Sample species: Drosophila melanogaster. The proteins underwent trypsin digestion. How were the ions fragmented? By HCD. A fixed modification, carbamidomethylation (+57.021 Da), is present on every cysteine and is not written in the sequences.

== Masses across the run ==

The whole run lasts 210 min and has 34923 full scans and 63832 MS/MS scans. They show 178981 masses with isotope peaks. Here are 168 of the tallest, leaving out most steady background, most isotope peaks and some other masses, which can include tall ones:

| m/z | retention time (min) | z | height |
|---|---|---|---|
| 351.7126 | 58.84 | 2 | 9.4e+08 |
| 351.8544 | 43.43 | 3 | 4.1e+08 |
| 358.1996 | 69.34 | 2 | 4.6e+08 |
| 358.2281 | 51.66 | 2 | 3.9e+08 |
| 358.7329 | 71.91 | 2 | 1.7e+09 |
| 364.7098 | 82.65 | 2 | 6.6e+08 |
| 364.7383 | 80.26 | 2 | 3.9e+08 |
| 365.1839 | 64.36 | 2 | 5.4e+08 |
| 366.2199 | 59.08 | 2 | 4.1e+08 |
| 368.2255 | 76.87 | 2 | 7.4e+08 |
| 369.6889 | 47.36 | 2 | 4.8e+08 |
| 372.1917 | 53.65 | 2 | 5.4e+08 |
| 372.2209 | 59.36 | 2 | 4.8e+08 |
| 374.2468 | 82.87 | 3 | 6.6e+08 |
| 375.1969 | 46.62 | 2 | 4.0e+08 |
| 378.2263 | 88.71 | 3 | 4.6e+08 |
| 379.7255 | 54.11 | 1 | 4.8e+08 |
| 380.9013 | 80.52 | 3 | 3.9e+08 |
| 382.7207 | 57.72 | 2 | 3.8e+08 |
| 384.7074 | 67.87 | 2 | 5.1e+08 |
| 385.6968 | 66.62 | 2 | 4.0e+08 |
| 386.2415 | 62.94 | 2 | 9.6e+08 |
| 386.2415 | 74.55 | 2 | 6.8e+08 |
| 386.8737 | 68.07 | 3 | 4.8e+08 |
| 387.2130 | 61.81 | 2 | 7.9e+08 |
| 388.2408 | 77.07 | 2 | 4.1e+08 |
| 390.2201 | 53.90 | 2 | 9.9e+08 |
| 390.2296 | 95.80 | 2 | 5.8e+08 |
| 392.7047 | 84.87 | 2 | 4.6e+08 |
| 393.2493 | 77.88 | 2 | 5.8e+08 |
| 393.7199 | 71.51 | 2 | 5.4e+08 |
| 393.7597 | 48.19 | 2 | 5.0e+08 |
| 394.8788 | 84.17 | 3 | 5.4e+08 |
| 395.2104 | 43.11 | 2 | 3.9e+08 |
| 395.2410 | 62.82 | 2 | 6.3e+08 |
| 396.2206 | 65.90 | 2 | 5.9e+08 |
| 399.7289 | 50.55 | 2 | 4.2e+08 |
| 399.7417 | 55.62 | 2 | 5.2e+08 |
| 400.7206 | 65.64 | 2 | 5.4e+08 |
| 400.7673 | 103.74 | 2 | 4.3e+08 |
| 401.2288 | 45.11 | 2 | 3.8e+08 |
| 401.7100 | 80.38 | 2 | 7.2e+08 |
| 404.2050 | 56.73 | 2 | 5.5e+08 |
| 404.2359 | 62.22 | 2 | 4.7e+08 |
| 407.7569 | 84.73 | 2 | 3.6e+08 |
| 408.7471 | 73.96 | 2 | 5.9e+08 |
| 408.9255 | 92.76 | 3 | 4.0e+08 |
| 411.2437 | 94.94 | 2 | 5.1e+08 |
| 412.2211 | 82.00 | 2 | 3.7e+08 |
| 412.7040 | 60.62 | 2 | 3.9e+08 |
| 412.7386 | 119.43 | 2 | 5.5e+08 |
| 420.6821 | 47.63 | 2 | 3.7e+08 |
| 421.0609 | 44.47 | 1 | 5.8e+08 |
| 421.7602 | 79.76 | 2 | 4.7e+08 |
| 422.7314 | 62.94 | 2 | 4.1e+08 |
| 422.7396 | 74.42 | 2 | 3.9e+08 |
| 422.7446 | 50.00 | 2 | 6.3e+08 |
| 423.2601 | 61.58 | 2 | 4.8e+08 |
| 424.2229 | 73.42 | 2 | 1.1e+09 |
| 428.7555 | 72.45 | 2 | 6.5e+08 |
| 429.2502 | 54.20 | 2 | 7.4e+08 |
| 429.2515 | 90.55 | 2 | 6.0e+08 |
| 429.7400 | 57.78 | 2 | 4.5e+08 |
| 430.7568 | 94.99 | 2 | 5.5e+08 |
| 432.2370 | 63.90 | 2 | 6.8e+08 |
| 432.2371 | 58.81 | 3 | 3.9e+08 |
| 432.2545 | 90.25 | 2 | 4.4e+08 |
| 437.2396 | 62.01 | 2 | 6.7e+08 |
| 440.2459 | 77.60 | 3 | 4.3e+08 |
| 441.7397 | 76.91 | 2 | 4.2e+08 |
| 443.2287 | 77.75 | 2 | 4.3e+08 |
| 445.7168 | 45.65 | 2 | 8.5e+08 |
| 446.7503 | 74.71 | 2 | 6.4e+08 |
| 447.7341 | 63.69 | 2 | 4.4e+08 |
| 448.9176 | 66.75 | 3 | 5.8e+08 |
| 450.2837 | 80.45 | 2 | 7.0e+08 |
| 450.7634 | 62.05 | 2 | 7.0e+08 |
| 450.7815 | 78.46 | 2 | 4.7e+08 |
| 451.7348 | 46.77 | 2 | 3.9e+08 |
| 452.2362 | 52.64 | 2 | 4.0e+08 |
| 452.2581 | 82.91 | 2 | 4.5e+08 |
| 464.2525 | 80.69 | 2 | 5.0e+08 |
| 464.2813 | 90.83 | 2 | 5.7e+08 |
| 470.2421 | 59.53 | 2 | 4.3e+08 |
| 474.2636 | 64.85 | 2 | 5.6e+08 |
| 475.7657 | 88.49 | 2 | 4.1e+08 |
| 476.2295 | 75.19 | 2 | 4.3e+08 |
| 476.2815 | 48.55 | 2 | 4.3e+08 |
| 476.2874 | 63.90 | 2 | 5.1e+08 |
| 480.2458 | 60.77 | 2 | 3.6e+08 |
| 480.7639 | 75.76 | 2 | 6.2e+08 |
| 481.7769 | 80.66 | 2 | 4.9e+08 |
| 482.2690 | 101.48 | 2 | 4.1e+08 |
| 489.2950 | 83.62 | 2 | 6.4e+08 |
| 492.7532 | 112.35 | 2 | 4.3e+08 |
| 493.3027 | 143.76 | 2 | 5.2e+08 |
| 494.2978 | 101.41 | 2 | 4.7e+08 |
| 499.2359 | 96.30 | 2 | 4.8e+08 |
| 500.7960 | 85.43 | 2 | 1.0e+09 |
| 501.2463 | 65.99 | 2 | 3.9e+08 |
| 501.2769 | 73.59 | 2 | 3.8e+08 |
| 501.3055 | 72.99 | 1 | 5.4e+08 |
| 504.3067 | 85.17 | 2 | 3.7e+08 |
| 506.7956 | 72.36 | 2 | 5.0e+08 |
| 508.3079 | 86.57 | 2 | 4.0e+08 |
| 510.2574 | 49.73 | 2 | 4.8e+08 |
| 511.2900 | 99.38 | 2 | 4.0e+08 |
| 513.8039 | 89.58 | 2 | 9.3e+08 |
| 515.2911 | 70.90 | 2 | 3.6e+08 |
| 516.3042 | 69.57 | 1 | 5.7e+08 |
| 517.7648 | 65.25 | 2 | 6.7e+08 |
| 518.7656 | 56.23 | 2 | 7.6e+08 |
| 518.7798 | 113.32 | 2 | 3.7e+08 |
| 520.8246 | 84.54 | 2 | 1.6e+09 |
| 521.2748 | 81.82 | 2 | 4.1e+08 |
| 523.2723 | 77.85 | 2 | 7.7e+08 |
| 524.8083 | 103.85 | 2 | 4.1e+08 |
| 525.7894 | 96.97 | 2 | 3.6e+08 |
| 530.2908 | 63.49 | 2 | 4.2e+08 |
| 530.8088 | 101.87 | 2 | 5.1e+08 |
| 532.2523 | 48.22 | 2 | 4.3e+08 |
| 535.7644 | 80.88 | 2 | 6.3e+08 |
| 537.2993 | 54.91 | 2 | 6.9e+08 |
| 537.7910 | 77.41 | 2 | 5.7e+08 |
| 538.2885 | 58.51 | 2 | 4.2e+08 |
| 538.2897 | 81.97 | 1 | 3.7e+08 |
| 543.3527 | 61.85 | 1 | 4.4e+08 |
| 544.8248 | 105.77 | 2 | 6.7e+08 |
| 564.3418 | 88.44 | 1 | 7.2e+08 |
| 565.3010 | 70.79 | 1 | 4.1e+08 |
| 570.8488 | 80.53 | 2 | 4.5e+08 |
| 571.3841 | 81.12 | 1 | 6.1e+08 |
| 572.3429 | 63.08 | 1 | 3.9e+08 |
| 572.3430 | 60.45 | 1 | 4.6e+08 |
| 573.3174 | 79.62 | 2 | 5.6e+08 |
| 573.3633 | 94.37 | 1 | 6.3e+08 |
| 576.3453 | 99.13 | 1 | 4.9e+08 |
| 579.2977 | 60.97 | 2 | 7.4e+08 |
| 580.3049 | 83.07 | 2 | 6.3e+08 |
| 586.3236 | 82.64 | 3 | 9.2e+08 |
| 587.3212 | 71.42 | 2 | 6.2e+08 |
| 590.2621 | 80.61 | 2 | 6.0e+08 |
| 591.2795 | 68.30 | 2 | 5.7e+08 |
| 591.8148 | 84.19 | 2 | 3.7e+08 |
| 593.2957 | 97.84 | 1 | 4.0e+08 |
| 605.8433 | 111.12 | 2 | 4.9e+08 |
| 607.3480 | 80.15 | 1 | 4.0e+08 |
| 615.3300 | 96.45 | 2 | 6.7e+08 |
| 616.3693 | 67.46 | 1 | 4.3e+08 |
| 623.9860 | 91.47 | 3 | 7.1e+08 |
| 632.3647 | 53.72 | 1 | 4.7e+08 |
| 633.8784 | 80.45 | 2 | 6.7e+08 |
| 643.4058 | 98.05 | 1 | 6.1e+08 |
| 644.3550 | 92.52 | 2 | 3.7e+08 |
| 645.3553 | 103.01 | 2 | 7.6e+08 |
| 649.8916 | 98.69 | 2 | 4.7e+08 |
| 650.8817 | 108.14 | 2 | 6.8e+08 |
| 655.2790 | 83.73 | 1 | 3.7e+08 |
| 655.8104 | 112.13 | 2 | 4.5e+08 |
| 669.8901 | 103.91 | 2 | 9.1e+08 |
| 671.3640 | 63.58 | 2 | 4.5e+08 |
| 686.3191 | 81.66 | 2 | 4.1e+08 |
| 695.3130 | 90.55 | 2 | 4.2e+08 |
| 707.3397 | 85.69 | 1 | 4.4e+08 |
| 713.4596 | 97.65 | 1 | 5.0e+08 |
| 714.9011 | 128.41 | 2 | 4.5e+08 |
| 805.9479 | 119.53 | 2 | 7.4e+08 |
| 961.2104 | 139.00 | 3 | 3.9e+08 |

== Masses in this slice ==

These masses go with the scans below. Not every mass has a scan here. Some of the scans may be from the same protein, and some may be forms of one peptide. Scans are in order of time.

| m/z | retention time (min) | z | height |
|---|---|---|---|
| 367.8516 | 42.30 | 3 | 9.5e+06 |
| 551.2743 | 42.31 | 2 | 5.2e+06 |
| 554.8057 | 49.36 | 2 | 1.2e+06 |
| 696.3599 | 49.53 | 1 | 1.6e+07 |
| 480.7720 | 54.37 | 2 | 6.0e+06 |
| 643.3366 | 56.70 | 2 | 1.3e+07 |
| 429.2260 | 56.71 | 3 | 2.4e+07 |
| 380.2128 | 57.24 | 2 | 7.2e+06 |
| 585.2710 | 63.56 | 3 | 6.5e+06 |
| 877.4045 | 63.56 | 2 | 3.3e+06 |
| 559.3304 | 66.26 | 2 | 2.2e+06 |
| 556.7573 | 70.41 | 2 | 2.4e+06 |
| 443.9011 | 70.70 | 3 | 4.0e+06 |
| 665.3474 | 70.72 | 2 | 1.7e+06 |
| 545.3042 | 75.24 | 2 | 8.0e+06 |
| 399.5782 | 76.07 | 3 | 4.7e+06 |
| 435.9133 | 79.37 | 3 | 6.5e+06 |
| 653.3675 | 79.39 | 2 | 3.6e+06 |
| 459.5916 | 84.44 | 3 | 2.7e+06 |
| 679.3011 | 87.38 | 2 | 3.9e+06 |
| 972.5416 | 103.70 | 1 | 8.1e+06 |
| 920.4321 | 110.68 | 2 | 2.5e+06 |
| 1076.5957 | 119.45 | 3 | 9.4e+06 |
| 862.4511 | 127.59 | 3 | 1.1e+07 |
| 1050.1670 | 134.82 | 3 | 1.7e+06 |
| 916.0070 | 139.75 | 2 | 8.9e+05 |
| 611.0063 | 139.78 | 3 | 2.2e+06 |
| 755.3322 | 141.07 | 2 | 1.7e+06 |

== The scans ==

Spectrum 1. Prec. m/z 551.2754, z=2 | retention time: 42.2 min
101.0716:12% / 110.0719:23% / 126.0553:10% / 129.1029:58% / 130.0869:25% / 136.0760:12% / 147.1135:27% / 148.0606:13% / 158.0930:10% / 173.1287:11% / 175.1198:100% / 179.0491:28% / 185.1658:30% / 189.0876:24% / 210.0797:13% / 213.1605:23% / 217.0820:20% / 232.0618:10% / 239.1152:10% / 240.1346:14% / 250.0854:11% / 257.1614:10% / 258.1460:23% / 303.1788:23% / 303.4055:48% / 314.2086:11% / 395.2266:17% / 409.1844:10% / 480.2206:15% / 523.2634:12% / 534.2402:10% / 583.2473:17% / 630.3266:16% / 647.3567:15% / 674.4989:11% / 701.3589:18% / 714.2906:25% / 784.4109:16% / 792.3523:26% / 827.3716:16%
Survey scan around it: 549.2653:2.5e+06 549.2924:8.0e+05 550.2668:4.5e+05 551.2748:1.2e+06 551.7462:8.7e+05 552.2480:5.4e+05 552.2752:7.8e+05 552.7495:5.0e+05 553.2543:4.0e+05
Leading candidate: SETHQMLQK (0.99)
Peaks accounted for:
101.0716  Imm-Q
110.0719  Imm-H
129.1029  y1-18
130.0869  y1-17
147.1135  y1
189.0876  a2
217.0820  b2
257.1614  y2-18
258.1460  y2-17
583.2473  b5
630.3266  y5-17
647.3567  y5
714.2906  b6
784.4109  y6
827.3716  b7

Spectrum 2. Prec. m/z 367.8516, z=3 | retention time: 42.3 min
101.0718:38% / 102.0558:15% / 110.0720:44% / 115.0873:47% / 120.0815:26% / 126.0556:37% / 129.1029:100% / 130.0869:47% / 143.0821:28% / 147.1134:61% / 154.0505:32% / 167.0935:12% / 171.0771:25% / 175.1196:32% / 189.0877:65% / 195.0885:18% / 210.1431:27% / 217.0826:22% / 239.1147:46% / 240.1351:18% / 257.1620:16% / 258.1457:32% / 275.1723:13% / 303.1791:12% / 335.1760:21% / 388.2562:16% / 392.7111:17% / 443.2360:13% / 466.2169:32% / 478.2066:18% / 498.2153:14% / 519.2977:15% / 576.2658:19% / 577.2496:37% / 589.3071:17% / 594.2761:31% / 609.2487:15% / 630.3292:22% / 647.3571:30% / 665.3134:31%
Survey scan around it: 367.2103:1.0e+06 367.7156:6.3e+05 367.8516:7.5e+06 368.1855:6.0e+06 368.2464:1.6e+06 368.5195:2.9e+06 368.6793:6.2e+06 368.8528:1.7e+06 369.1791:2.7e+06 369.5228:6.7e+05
Same neutral mass as scan 1, in a different charge state and at about the same time. Recurring here: scan 1's b2, y1 and y5.
Leading candidate: SETHQMLQK (0.99)
Peaks accounted for:
101.0718  Imm-Q
102.0558  Imm-E
110.0720  Imm-H
129.1029  y1-18
130.0869  y1-17
147.1134  y1
189.0877  a2
217.0826  b2
257.1620  y2-18
258.1457  y2-17
275.1723  y2
388.2562  y3
392.7111  y6^2+
443.2360  y7^2+
498.2153  internal THQM
519.2977  y4
630.3292  y5-17
647.3571  y5

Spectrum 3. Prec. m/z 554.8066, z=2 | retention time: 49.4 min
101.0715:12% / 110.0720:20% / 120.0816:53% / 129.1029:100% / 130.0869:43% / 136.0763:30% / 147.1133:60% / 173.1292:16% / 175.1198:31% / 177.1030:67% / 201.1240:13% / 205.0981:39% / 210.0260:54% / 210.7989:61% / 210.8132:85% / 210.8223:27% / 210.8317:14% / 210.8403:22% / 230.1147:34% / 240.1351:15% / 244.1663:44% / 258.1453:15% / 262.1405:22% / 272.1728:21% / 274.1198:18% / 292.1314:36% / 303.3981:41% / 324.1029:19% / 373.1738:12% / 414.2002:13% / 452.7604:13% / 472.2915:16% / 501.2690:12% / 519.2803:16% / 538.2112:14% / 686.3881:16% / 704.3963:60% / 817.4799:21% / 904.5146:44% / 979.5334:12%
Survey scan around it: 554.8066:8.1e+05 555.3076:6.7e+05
Leading candidate: GFSLGKKEDK (0.99)
Peaks accounted for:
120.0816  Imm-F
129.1029  y1-18
130.0869  y1-17
147.1133  y1
173.1292  internal SL-28
177.1030  a2
201.1240  internal SL
205.0981  b2
240.1351  internal KE-18
258.1453  internal KE
262.1405  y2
274.1198  b3-18
292.1314  b3
373.1738  y3-18
452.7604  y8^2+
501.2690  y4-18
519.2803  y4
686.3881  y6-18
704.3963  y6
817.4799  y7
904.5146  y8

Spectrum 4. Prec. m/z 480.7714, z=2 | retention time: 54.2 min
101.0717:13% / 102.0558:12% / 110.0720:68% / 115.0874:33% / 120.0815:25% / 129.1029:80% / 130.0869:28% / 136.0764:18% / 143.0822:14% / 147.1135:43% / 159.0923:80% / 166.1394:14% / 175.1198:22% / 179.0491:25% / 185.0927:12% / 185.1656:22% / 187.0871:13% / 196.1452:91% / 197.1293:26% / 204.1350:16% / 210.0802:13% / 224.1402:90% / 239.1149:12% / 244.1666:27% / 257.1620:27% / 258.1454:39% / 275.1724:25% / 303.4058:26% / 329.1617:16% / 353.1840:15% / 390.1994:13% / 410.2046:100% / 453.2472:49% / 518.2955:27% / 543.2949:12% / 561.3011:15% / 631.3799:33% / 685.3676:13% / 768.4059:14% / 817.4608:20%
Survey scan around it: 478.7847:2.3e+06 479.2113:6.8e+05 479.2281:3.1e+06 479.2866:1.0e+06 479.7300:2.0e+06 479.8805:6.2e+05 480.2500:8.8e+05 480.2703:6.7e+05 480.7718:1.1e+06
Leading candidate: AAWLKDQK at M+1 (0.99)
Peaks accounted for:
101.0717  Imm-Q
115.0874  a2
129.1029  y1-18
130.0869  y1-17
143.0822  b2
147.1135  y1
159.0923  Imm-W
257.1620  y2-18
258.1454  y2-17
275.1724  y2
329.1617  b3
390.1994  y3
518.2955  y4
543.2949  internal WLKD
631.3799  y5
685.3676  b6
817.4608  y6

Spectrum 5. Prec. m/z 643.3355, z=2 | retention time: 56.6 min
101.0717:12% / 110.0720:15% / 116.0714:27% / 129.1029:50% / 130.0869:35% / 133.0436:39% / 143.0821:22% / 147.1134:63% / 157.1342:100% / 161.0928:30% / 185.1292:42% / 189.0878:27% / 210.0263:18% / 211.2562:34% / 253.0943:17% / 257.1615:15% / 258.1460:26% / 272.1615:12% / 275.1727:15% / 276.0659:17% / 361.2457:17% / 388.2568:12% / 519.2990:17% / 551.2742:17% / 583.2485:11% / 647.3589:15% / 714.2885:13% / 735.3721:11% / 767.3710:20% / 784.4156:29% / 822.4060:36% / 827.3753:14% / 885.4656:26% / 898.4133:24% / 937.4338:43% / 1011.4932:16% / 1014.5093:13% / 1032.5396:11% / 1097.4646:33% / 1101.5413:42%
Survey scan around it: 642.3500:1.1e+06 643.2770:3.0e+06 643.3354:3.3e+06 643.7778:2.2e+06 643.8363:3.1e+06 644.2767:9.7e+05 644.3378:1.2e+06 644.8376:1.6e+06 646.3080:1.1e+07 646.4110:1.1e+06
Relative to scan 1, this peptide measures about 184.12 Da heavier. Shared peaks include scan 1's y1, y5 and y6. Moved by the same mass: that scan's b5 to 767.3710 (b7 here), b6 to 898.4133 (b8 here), b7 to 1011.4932 (b9 here).
Leading candidate: ALSETHQMLQK (0.99)
Peaks accounted for:
101.0717  Imm-Q
110.0720  Imm-H
129.1029  y1-18
130.0869  y1-17
147.1134  y1
157.1342  a2
185.1292  b2
257.1615  y2-18
258.1460  y2-17
272.1615  b3
275.1727  y2
388.2568  y3
519.2990  y4
551.2742  y9^2+
647.3589  y5
767.3710  b7
784.4156  y6
885.4656  y7
898.4133  b8
1011.4932  b9
1014.5093  y8
1101.5413  y9

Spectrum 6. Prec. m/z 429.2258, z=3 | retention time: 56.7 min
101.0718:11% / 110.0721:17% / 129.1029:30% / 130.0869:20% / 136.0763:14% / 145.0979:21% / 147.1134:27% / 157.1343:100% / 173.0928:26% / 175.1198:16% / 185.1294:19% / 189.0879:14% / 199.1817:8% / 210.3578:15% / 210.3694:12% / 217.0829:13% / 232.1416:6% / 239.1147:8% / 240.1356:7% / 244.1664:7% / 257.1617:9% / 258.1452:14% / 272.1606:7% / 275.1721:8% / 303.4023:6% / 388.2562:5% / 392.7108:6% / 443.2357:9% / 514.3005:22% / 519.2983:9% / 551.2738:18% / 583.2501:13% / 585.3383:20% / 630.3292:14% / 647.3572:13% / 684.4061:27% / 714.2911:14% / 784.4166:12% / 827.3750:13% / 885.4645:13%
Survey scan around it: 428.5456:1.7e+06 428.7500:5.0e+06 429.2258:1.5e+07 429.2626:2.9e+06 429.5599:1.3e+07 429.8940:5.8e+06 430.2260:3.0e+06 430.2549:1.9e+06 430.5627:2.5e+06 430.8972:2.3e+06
The same neutral mass as scan 5, in a different charge state and at about the same time. Shared peaks include that scan's y1, y2, y3, y4, y5, y6, y7 and y9^2+.
Leading candidate: ALSETHQMLQK (0.99)
Peaks accounted for:
101.0718  Imm-Q
110.0721  Imm-H
129.1029  y1-18
130.0869  y1-17
147.1134  y1
157.1343  a2
185.1294  b2
189.0879  internal SE-28
217.0829  internal SE
239.1147  internal TH
244.1664  a3
257.1617  y2-18
258.1452  y2-17
272.1606  b3
275.1721  y2
388.2562  y3
392.7108  y6^2+
443.2357  y7^2+
519.2983  y4
551.2738  y9^2+
630.3292  y5-17
647.3572  y5
784.4166  y6
885.4645  y7

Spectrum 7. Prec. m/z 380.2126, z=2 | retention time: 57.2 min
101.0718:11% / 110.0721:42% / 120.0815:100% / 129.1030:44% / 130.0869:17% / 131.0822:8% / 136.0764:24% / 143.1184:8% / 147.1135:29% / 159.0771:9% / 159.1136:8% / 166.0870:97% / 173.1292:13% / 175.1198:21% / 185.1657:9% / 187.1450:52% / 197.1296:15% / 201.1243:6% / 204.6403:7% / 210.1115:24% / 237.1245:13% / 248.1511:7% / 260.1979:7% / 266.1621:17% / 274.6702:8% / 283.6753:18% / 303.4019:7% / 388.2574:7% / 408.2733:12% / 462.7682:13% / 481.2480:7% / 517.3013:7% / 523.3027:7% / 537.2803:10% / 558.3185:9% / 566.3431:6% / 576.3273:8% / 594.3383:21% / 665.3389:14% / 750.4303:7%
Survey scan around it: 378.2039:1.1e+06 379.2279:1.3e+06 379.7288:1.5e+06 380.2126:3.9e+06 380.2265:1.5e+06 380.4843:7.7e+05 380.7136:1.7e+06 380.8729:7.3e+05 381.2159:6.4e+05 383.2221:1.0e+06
Leading candidate: HKGISAF (0.75); anything else (0.25)
Peaks accounted for:
110.0721  Imm-H
120.0815  Imm-F
131.0822  internal SA-28
159.0771  internal SA
166.0870  y1
173.1292  internal IS-28
201.1243  internal IS
237.1245  y2
248.1511  b2-18
266.1621  b2
523.3027  b5
566.3431  a6
576.3273  b6-18
594.3383  b6

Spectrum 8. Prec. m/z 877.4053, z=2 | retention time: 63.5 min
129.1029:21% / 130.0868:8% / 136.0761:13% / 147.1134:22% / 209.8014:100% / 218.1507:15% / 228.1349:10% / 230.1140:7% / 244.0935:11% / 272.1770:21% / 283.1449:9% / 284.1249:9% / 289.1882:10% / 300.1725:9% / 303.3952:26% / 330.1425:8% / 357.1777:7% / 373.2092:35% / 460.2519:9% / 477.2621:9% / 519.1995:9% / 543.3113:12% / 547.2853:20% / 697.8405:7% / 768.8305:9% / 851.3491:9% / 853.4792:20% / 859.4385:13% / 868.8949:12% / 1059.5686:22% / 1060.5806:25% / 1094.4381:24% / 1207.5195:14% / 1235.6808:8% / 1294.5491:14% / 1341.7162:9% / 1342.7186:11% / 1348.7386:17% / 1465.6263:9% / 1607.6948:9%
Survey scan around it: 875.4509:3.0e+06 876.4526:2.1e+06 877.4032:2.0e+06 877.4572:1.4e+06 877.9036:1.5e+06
Leading candidate: SCRDFANNELSGNAAK (0.99)
Peaks accounted for:
129.1029  y1-18
130.0868  y1-17
147.1134  y1
218.1507  y2
289.1882  y3
330.1425  internal SGNA
357.1777  internal NEL
460.2519  y5
519.1995  b4
547.2853  y6
768.8305  b14^2+
851.3491  b7
868.8949  precursor-17^2+
1094.4381  b9
1207.5195  b10
1294.5491  b11
1465.6263  b13
1607.6948  b15

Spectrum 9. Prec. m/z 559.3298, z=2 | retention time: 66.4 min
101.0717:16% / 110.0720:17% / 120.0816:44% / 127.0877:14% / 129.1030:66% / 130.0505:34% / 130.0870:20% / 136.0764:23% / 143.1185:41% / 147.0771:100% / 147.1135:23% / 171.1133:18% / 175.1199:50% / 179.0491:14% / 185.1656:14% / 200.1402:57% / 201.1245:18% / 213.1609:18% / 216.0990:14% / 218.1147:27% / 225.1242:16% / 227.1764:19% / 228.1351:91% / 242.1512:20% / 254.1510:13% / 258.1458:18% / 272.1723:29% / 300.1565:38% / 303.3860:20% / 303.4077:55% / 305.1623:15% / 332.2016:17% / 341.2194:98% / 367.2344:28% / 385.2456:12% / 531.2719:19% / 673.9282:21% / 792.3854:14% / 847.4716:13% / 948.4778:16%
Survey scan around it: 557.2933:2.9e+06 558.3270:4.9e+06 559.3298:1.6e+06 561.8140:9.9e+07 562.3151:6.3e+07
Leading candidate: no peptide assigned

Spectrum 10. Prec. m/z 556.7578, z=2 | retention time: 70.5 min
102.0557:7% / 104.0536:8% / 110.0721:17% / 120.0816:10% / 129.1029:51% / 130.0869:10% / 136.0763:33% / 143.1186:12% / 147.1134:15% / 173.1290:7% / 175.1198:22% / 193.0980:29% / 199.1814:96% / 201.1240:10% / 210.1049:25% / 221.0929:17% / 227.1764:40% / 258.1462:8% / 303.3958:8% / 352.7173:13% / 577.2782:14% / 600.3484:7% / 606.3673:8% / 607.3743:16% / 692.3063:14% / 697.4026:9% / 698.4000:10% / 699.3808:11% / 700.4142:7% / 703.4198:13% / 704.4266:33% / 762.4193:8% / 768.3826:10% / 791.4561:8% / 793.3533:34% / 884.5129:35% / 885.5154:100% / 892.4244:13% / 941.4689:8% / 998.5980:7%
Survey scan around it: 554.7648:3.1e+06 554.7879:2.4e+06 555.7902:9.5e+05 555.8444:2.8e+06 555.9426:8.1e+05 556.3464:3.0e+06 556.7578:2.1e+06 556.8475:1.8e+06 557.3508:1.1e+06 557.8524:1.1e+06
Leading candidate: GYVTDMAAER (0.99)
Peaks accounted for:
102.0557  Imm-E
104.0536  Imm-M
136.0763  Imm-Y
175.1198  y1
193.0980  a2
221.0929  b2
577.2782  y5
692.3063  y6
793.3533  y7
892.4244  y8

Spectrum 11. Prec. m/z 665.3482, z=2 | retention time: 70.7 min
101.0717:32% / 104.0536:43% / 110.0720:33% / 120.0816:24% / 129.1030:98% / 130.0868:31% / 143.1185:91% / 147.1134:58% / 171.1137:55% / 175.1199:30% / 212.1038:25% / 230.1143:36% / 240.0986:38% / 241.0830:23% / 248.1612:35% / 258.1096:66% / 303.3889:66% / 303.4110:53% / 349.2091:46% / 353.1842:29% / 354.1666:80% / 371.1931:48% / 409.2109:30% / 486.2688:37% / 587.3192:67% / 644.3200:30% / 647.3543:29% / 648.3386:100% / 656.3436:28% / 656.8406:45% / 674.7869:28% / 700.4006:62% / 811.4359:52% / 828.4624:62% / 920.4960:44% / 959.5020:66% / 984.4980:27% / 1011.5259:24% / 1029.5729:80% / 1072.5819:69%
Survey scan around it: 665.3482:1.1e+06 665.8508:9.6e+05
Leading candidate: QELMQLTHTTK (0.99)
Peaks accounted for:
101.0717  a1
104.0536  Imm-M
110.0720  Imm-H
129.1030  y1-18
130.0868  y1-17
147.1134  y1
230.1143  a2
240.0986  b2-18
241.0830  b2-17
248.1612  y2
258.1096  b2
349.2091  y3
353.1842  b3-18
354.1666  b3-17
371.1931  b3
486.2688  y4
587.3192  y5
656.3436  precursor-18^2+
656.8406  precursor-17^2+
700.4006  y6
811.4359  y7-17
828.4624  y7
959.5020  y8
1072.5819  y9

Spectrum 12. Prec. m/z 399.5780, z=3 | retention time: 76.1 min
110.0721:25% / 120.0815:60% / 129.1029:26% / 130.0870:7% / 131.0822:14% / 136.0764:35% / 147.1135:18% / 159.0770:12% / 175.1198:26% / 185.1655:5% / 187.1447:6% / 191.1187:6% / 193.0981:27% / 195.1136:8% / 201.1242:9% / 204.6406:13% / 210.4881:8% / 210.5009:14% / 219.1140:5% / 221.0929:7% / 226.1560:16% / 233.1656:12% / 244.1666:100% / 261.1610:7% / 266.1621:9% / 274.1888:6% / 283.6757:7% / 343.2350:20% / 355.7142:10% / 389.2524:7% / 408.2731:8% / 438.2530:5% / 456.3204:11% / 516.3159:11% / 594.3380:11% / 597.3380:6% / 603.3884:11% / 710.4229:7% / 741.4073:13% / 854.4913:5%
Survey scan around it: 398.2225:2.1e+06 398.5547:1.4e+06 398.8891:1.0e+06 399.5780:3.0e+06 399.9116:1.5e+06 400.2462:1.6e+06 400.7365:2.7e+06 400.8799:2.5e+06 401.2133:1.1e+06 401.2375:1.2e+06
Leading candidate: HKGISAFIVPK (0.99)
Peaks accounted for:
110.0721  Imm-H
120.0815  Imm-F
129.1029  y1-18
130.0870  y1-17
131.0822  internal SA-28
147.1135  y1
159.0770  internal SA
191.1187  internal AF-28
201.1242  internal IS
219.1140  internal AF
226.1560  y2-18
233.1656  internal FI-28
244.1666  y2
261.1610  internal FI
266.1621  b2
343.2350  y3
456.3204  y4
594.3380  b6
603.3884  y5
741.4073  b7
854.4913  b8

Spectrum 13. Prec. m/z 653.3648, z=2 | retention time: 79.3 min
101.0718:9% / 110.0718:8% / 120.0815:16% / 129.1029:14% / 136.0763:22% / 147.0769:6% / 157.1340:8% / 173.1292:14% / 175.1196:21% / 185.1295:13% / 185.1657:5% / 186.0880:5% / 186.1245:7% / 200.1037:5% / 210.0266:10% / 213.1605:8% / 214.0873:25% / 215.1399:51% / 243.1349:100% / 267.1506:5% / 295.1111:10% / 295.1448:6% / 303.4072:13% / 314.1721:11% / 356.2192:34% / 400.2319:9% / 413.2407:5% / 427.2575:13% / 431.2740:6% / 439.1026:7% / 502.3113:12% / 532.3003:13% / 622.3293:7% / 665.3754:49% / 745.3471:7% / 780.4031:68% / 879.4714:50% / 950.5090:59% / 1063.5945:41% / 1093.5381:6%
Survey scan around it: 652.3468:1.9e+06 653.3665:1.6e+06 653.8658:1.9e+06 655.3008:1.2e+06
Leading candidate: LELAVDYAQKR (0.99)
Peaks accounted for:
101.0718  Imm-Q
136.0763  Imm-Y
157.1340  internal LA-28
175.1196  y1
185.1295  internal LA
200.1037  internal AQ
215.1399  a2
243.1349  b2
314.1721  internal ELA
356.2192  b3
413.2407  internal ELAV
427.2575  b4
431.2740  y3
502.3113  y4
532.3003  y9^2+
665.3754  y5
780.4031  y6
879.4714  y7
950.5090  y8
1063.5945  y9

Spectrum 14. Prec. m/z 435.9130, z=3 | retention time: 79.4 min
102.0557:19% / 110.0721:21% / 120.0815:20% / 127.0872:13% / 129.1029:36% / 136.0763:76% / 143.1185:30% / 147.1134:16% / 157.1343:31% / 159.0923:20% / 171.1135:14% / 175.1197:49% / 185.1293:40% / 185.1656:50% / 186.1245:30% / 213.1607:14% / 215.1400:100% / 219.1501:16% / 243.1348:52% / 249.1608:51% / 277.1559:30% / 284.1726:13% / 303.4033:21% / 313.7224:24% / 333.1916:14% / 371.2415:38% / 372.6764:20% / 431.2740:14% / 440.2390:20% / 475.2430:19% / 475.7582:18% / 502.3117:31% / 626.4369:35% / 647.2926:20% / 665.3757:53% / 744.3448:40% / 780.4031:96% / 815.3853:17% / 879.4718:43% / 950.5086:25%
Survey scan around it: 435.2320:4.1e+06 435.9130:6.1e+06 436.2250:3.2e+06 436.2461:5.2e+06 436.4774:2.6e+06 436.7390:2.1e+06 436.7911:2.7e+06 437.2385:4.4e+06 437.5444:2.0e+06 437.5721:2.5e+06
Same neutral mass as scan 13, in a different charge state and at about the same time. Recurring here: that scan's b2, y1, y3, y4, y5, y6, y7 and y8.
Leading candidate: LELAVDYAQKR (0.99)
Peaks accounted for:
102.0557  Imm-E
136.0763  Imm-Y
143.1185  internal AV-28
157.1343  internal LA-28
171.1135  internal AV
175.1197  y1
185.1293  internal LA
215.1400  a2
243.1348  b2
333.1916  y5^2+
431.2740  y3
440.2390  y7^2+
475.7582  y8^2+
502.3117  y4
665.3757  y5
780.4031  y6
879.4718  y7
950.5086  y8

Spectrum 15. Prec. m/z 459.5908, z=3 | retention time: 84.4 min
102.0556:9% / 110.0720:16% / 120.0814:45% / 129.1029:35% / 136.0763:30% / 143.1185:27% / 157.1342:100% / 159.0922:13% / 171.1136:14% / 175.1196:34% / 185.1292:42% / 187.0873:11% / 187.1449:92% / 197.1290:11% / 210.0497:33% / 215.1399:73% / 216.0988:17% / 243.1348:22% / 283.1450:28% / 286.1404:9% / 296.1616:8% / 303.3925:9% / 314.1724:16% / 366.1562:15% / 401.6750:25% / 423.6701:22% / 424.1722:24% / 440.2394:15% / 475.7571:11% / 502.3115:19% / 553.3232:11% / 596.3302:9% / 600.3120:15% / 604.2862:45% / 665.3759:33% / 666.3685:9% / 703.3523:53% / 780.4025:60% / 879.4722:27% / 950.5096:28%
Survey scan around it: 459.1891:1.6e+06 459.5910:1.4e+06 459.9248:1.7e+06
Compared with scan 14, this peptide measures about 71.03 Da heavier. Recurring here: scan 14's y1, y4, y5, y6, y7, y7^2+, y8 and y8^2+. Shifted by that mass: that scan's b2 to 314.1724 (b3 here).
Leading candidate: ALELAVDYAQKR (0.99)
Peaks accounted for:
102.0556  Imm-E
136.0763  Imm-Y
157.1342  a2
175.1196  y1
185.1292  b2
286.1404  internal AVD
296.1616  b3-18
314.1724  b3
440.2394  y7^2+
475.7571  y8^2+
502.3115  y4
665.3759  y5
780.4025  y6
879.4722  y7
950.5096  y8

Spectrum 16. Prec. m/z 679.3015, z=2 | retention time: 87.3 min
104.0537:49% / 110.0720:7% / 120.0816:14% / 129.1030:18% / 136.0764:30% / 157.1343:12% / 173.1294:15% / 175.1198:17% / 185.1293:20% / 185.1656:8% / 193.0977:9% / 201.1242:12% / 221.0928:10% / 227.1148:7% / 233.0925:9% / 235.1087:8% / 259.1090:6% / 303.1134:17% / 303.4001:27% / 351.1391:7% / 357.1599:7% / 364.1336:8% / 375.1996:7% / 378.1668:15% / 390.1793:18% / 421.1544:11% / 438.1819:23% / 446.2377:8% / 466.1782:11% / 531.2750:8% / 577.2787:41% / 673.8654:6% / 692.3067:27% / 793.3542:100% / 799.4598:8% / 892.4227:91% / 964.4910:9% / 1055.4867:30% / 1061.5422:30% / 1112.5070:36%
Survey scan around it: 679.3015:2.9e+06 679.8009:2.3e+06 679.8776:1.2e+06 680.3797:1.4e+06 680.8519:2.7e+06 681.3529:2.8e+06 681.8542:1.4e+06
Against scan 10, this peptide measures about 245.09 Da heavier. The peaks in common include that scan's y1, y5, y6, y7 and y8. Shifted by that mass: that scan's b2 to 466.1782 (b5 here).
Leading candidate: GGMGYVTDMAAER (0.99)
Peaks accounted for:
104.0537  Imm-M
136.0764  Imm-Y
173.1294  internal VT-28
175.1198  y1
193.0977  internal GY-28
201.1242  internal VT
221.0928  internal GY
303.1134  b4
375.1996  y3
438.1819  a5
446.2377  y4
466.1782  b5
577.2787  y5
692.3067  y6
793.3542  y7
892.4227  y8
1055.4867  y9
1112.5070  y10

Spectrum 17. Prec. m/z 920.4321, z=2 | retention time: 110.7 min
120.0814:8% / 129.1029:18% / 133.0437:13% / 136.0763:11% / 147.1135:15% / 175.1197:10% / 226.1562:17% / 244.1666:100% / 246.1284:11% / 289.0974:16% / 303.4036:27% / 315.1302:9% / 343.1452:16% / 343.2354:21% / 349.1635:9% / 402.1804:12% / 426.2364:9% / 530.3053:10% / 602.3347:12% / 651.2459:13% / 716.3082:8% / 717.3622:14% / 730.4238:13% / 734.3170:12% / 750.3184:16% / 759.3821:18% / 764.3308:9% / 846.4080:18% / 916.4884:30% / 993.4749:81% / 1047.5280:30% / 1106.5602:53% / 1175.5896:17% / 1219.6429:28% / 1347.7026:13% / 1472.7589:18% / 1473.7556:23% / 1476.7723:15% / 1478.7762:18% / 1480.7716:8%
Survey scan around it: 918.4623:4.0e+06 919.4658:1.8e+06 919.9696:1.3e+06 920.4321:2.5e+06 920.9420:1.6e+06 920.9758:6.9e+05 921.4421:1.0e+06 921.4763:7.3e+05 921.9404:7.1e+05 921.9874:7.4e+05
Leading candidate: GSSTCQLIFEDCVVPK (0.90)
Peaks accounted for:
120.0814  Imm-F
129.1029  y1-18
133.0437  Imm-C(cam)
147.1135  y1
226.1562  y2-18
244.1666  y2
289.0974  internal CQ
315.1302  b4-18
343.2354  y3
402.1804  internal CQL
602.3347  y5
716.3082  b7-18
717.3622  y6
734.3170  b7
846.4080  y7
993.4749  y8
1106.5602  y9
1219.6429  y10
1347.7026  y11

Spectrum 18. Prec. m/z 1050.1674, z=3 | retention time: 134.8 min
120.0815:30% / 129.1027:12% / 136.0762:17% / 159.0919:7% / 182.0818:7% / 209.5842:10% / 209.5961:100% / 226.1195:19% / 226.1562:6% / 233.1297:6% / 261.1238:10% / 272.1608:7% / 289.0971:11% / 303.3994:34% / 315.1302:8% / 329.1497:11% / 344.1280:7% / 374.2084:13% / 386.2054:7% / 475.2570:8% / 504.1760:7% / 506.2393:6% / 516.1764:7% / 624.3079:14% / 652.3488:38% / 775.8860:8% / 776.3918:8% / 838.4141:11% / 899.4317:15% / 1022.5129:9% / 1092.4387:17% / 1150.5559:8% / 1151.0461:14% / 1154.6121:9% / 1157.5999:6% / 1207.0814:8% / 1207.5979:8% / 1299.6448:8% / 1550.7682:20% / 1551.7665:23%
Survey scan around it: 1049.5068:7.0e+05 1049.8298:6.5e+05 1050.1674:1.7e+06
Leading candidate: GSSTCQLIFEDCVVPKENMLGEPGFGFK at M+2 (0.60); anything else (0.40)
Peaks accounted for:
120.0815  Imm-F
129.1027  y1-18
315.1302  b4-18
504.1760  internal EDCV
506.2393  internal PGFGF
652.3488  y6
775.8860  y14^2+
776.3918  y14^2+ iso1
838.4141  y8
1150.5559  y20^2+
1207.0814  y21^2+
1550.7682  y14
1551.7665  y14 iso1

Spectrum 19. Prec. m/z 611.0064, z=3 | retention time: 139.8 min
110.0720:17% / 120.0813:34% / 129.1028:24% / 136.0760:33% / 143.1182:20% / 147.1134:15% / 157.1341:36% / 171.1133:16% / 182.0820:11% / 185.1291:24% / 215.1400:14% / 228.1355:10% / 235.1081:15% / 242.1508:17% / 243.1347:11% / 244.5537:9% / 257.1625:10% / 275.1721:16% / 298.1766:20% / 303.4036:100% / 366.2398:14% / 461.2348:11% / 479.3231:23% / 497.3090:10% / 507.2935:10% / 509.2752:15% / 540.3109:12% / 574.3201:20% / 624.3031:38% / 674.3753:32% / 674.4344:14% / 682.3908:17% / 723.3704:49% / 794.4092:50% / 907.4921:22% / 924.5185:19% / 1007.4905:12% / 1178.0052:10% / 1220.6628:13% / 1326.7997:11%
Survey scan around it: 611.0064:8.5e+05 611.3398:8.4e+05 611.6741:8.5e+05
Leading candidate: ALGIGQAALELAVDYAQK (0.99)
Peaks accounted for:
129.1028  y1-18
136.0760  Imm-Y
143.1182  internal LG-28
147.1134  y1
157.1341  a2
171.1133  internal LG
185.1291  b2
215.1400  internal LE-28
228.1355  internal GIG
235.1081  internal YA
242.1508  b3
243.1347  internal LE
257.1625  y2-18
275.1721  y2
509.2752  y4
540.3109  b6
624.3031  y5
682.3908  b8
723.3704  y6
794.4092  y7
907.4921  y8
924.5185  b10
1220.6628  y11

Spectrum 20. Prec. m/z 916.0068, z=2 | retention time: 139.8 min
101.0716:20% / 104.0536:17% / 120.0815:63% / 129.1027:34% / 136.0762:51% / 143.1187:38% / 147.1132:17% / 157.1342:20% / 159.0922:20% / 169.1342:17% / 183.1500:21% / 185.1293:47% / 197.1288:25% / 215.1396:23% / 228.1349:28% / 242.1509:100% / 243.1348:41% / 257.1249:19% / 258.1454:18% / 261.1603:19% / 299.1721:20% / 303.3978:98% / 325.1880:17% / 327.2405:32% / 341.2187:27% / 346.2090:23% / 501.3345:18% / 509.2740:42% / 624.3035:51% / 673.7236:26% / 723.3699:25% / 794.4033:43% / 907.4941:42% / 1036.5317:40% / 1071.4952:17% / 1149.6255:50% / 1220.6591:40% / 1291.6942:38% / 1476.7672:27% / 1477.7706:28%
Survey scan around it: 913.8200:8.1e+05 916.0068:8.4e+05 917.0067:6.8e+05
Same neutral mass as scan 19, in a different charge state and at about the same time. Recurring here: scan 19's b3, y1, y4, y5, y6, y7, y8 and y11.
Leading candidate: ALGIGQAALELAVDYAQK (0.99)
Peaks accounted for:
101.0716  Imm-Q
129.1027  y1-18
136.0762  Imm-Y
147.1132  y1
157.1342  a2
185.1293  b2
215.1396  internal LE-28
228.1349  internal GIG
242.1509  b3
243.1348  internal LE
257.1249  internal GQA
258.1454  y2-17
299.1721  internal IGQ
341.2187  internal LGIG
346.2090  y3
509.2740  y4
624.3035  y5
723.3699  y6
794.4033  y7
907.4941  y8
1036.5317  y9
1149.6255  y10
1220.6591  y11
1291.6942  y12
1476.7672  y14
1477.7706  y14 iso1

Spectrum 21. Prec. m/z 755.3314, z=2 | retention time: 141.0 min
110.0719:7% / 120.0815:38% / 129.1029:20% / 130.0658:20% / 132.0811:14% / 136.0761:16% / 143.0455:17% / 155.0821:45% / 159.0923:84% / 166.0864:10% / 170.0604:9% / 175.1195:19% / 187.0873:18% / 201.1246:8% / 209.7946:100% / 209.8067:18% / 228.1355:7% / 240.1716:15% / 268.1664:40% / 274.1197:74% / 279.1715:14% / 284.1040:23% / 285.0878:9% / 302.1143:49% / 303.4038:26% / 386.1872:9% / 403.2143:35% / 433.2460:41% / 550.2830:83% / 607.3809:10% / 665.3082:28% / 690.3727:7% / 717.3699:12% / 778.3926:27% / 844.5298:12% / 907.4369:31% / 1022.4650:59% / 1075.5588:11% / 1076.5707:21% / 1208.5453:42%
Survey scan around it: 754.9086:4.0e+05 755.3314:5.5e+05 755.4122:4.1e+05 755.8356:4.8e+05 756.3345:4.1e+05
Leading candidate: DWWDELDFPMR (0.98)
Peaks accounted for:
120.0815  Imm-F
159.0923  Imm-W
175.1195  y1
274.1197  a2
284.1040  b2-18
302.1143  b2
386.1872  y3-17
403.2143  y3
550.2830  y4
665.3082  y5
778.3926  y6
907.4369  y7
1022.4650  y8
1208.5453  y9

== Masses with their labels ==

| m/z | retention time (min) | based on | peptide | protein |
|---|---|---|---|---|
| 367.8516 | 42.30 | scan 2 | SETHQMLQK | Arc42 |
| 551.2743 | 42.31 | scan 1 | SETHQMLQK | Arc42 |
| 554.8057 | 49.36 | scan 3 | GFSLGKKEDK | Arc42 |
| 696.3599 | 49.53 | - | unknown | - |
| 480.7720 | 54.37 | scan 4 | AAWLKDQK at M+1 | Arc42 |
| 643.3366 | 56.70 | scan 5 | ALSETHQMLQK | Arc42 |
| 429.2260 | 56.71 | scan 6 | ALSETHQMLQK | Arc42 |
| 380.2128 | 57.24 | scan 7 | HKGISAF (uncertain) | Arc42, if the peptide is right |
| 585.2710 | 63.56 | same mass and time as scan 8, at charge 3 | SCRDFANNELSGNAAK | Arc42 |
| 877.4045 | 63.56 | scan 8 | SCRDFANNELSGNAAK | Arc42 |
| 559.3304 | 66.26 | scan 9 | unknown | - |
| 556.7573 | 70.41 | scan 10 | GYVTDMAAER | Arc42 |
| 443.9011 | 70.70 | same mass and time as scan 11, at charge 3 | QELMQLTHTTK | mRpL42 |
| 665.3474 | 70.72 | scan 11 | QELMQLTHTTK | mRpL42 |
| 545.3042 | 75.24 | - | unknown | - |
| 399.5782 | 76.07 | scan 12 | HKGISAFIVPK | Arc42 |
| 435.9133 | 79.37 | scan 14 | LELAVDYAQKR | Arc42 |
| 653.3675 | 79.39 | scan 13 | LELAVDYAQKR | Arc42 |
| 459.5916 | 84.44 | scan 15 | ALELAVDYAQKR | Arc42 |
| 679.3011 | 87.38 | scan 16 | GGMGYVTDMAAER | Arc42 |
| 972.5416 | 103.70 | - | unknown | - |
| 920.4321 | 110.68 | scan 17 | GSSTCQLIFEDCVVPK | Arc42 |
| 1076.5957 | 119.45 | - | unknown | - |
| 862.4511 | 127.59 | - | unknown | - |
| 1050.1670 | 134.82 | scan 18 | GSSTCQLIFEDCVVPKENMLGEPGFGFK at M+2 (uncertain) | Arc42, if the peptide is right |
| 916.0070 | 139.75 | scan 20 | ALGIGQAALELAVDYAQK | Arc42 |
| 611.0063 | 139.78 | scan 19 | ALGIGQAALELAVDYAQK | Arc42 |
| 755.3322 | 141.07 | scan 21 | DWWDELDFPMR | l(2)efl |

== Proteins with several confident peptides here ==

- Scans 1, 2, 3, 4, 5, 6, 8, 10, 12, 13, 14, 15, 16, 17, 19 and 20: 12 peptides of Short-chain specific acyl-CoA dehydrogenase, mitochondrial (Arc42, Q9VDT1). These scans cover residues 26-52, 200-210, 214-223, 228-243, 272-290, 324-331 and 361-373 of its 405 residues. Scans 7 and 18 may belong here too.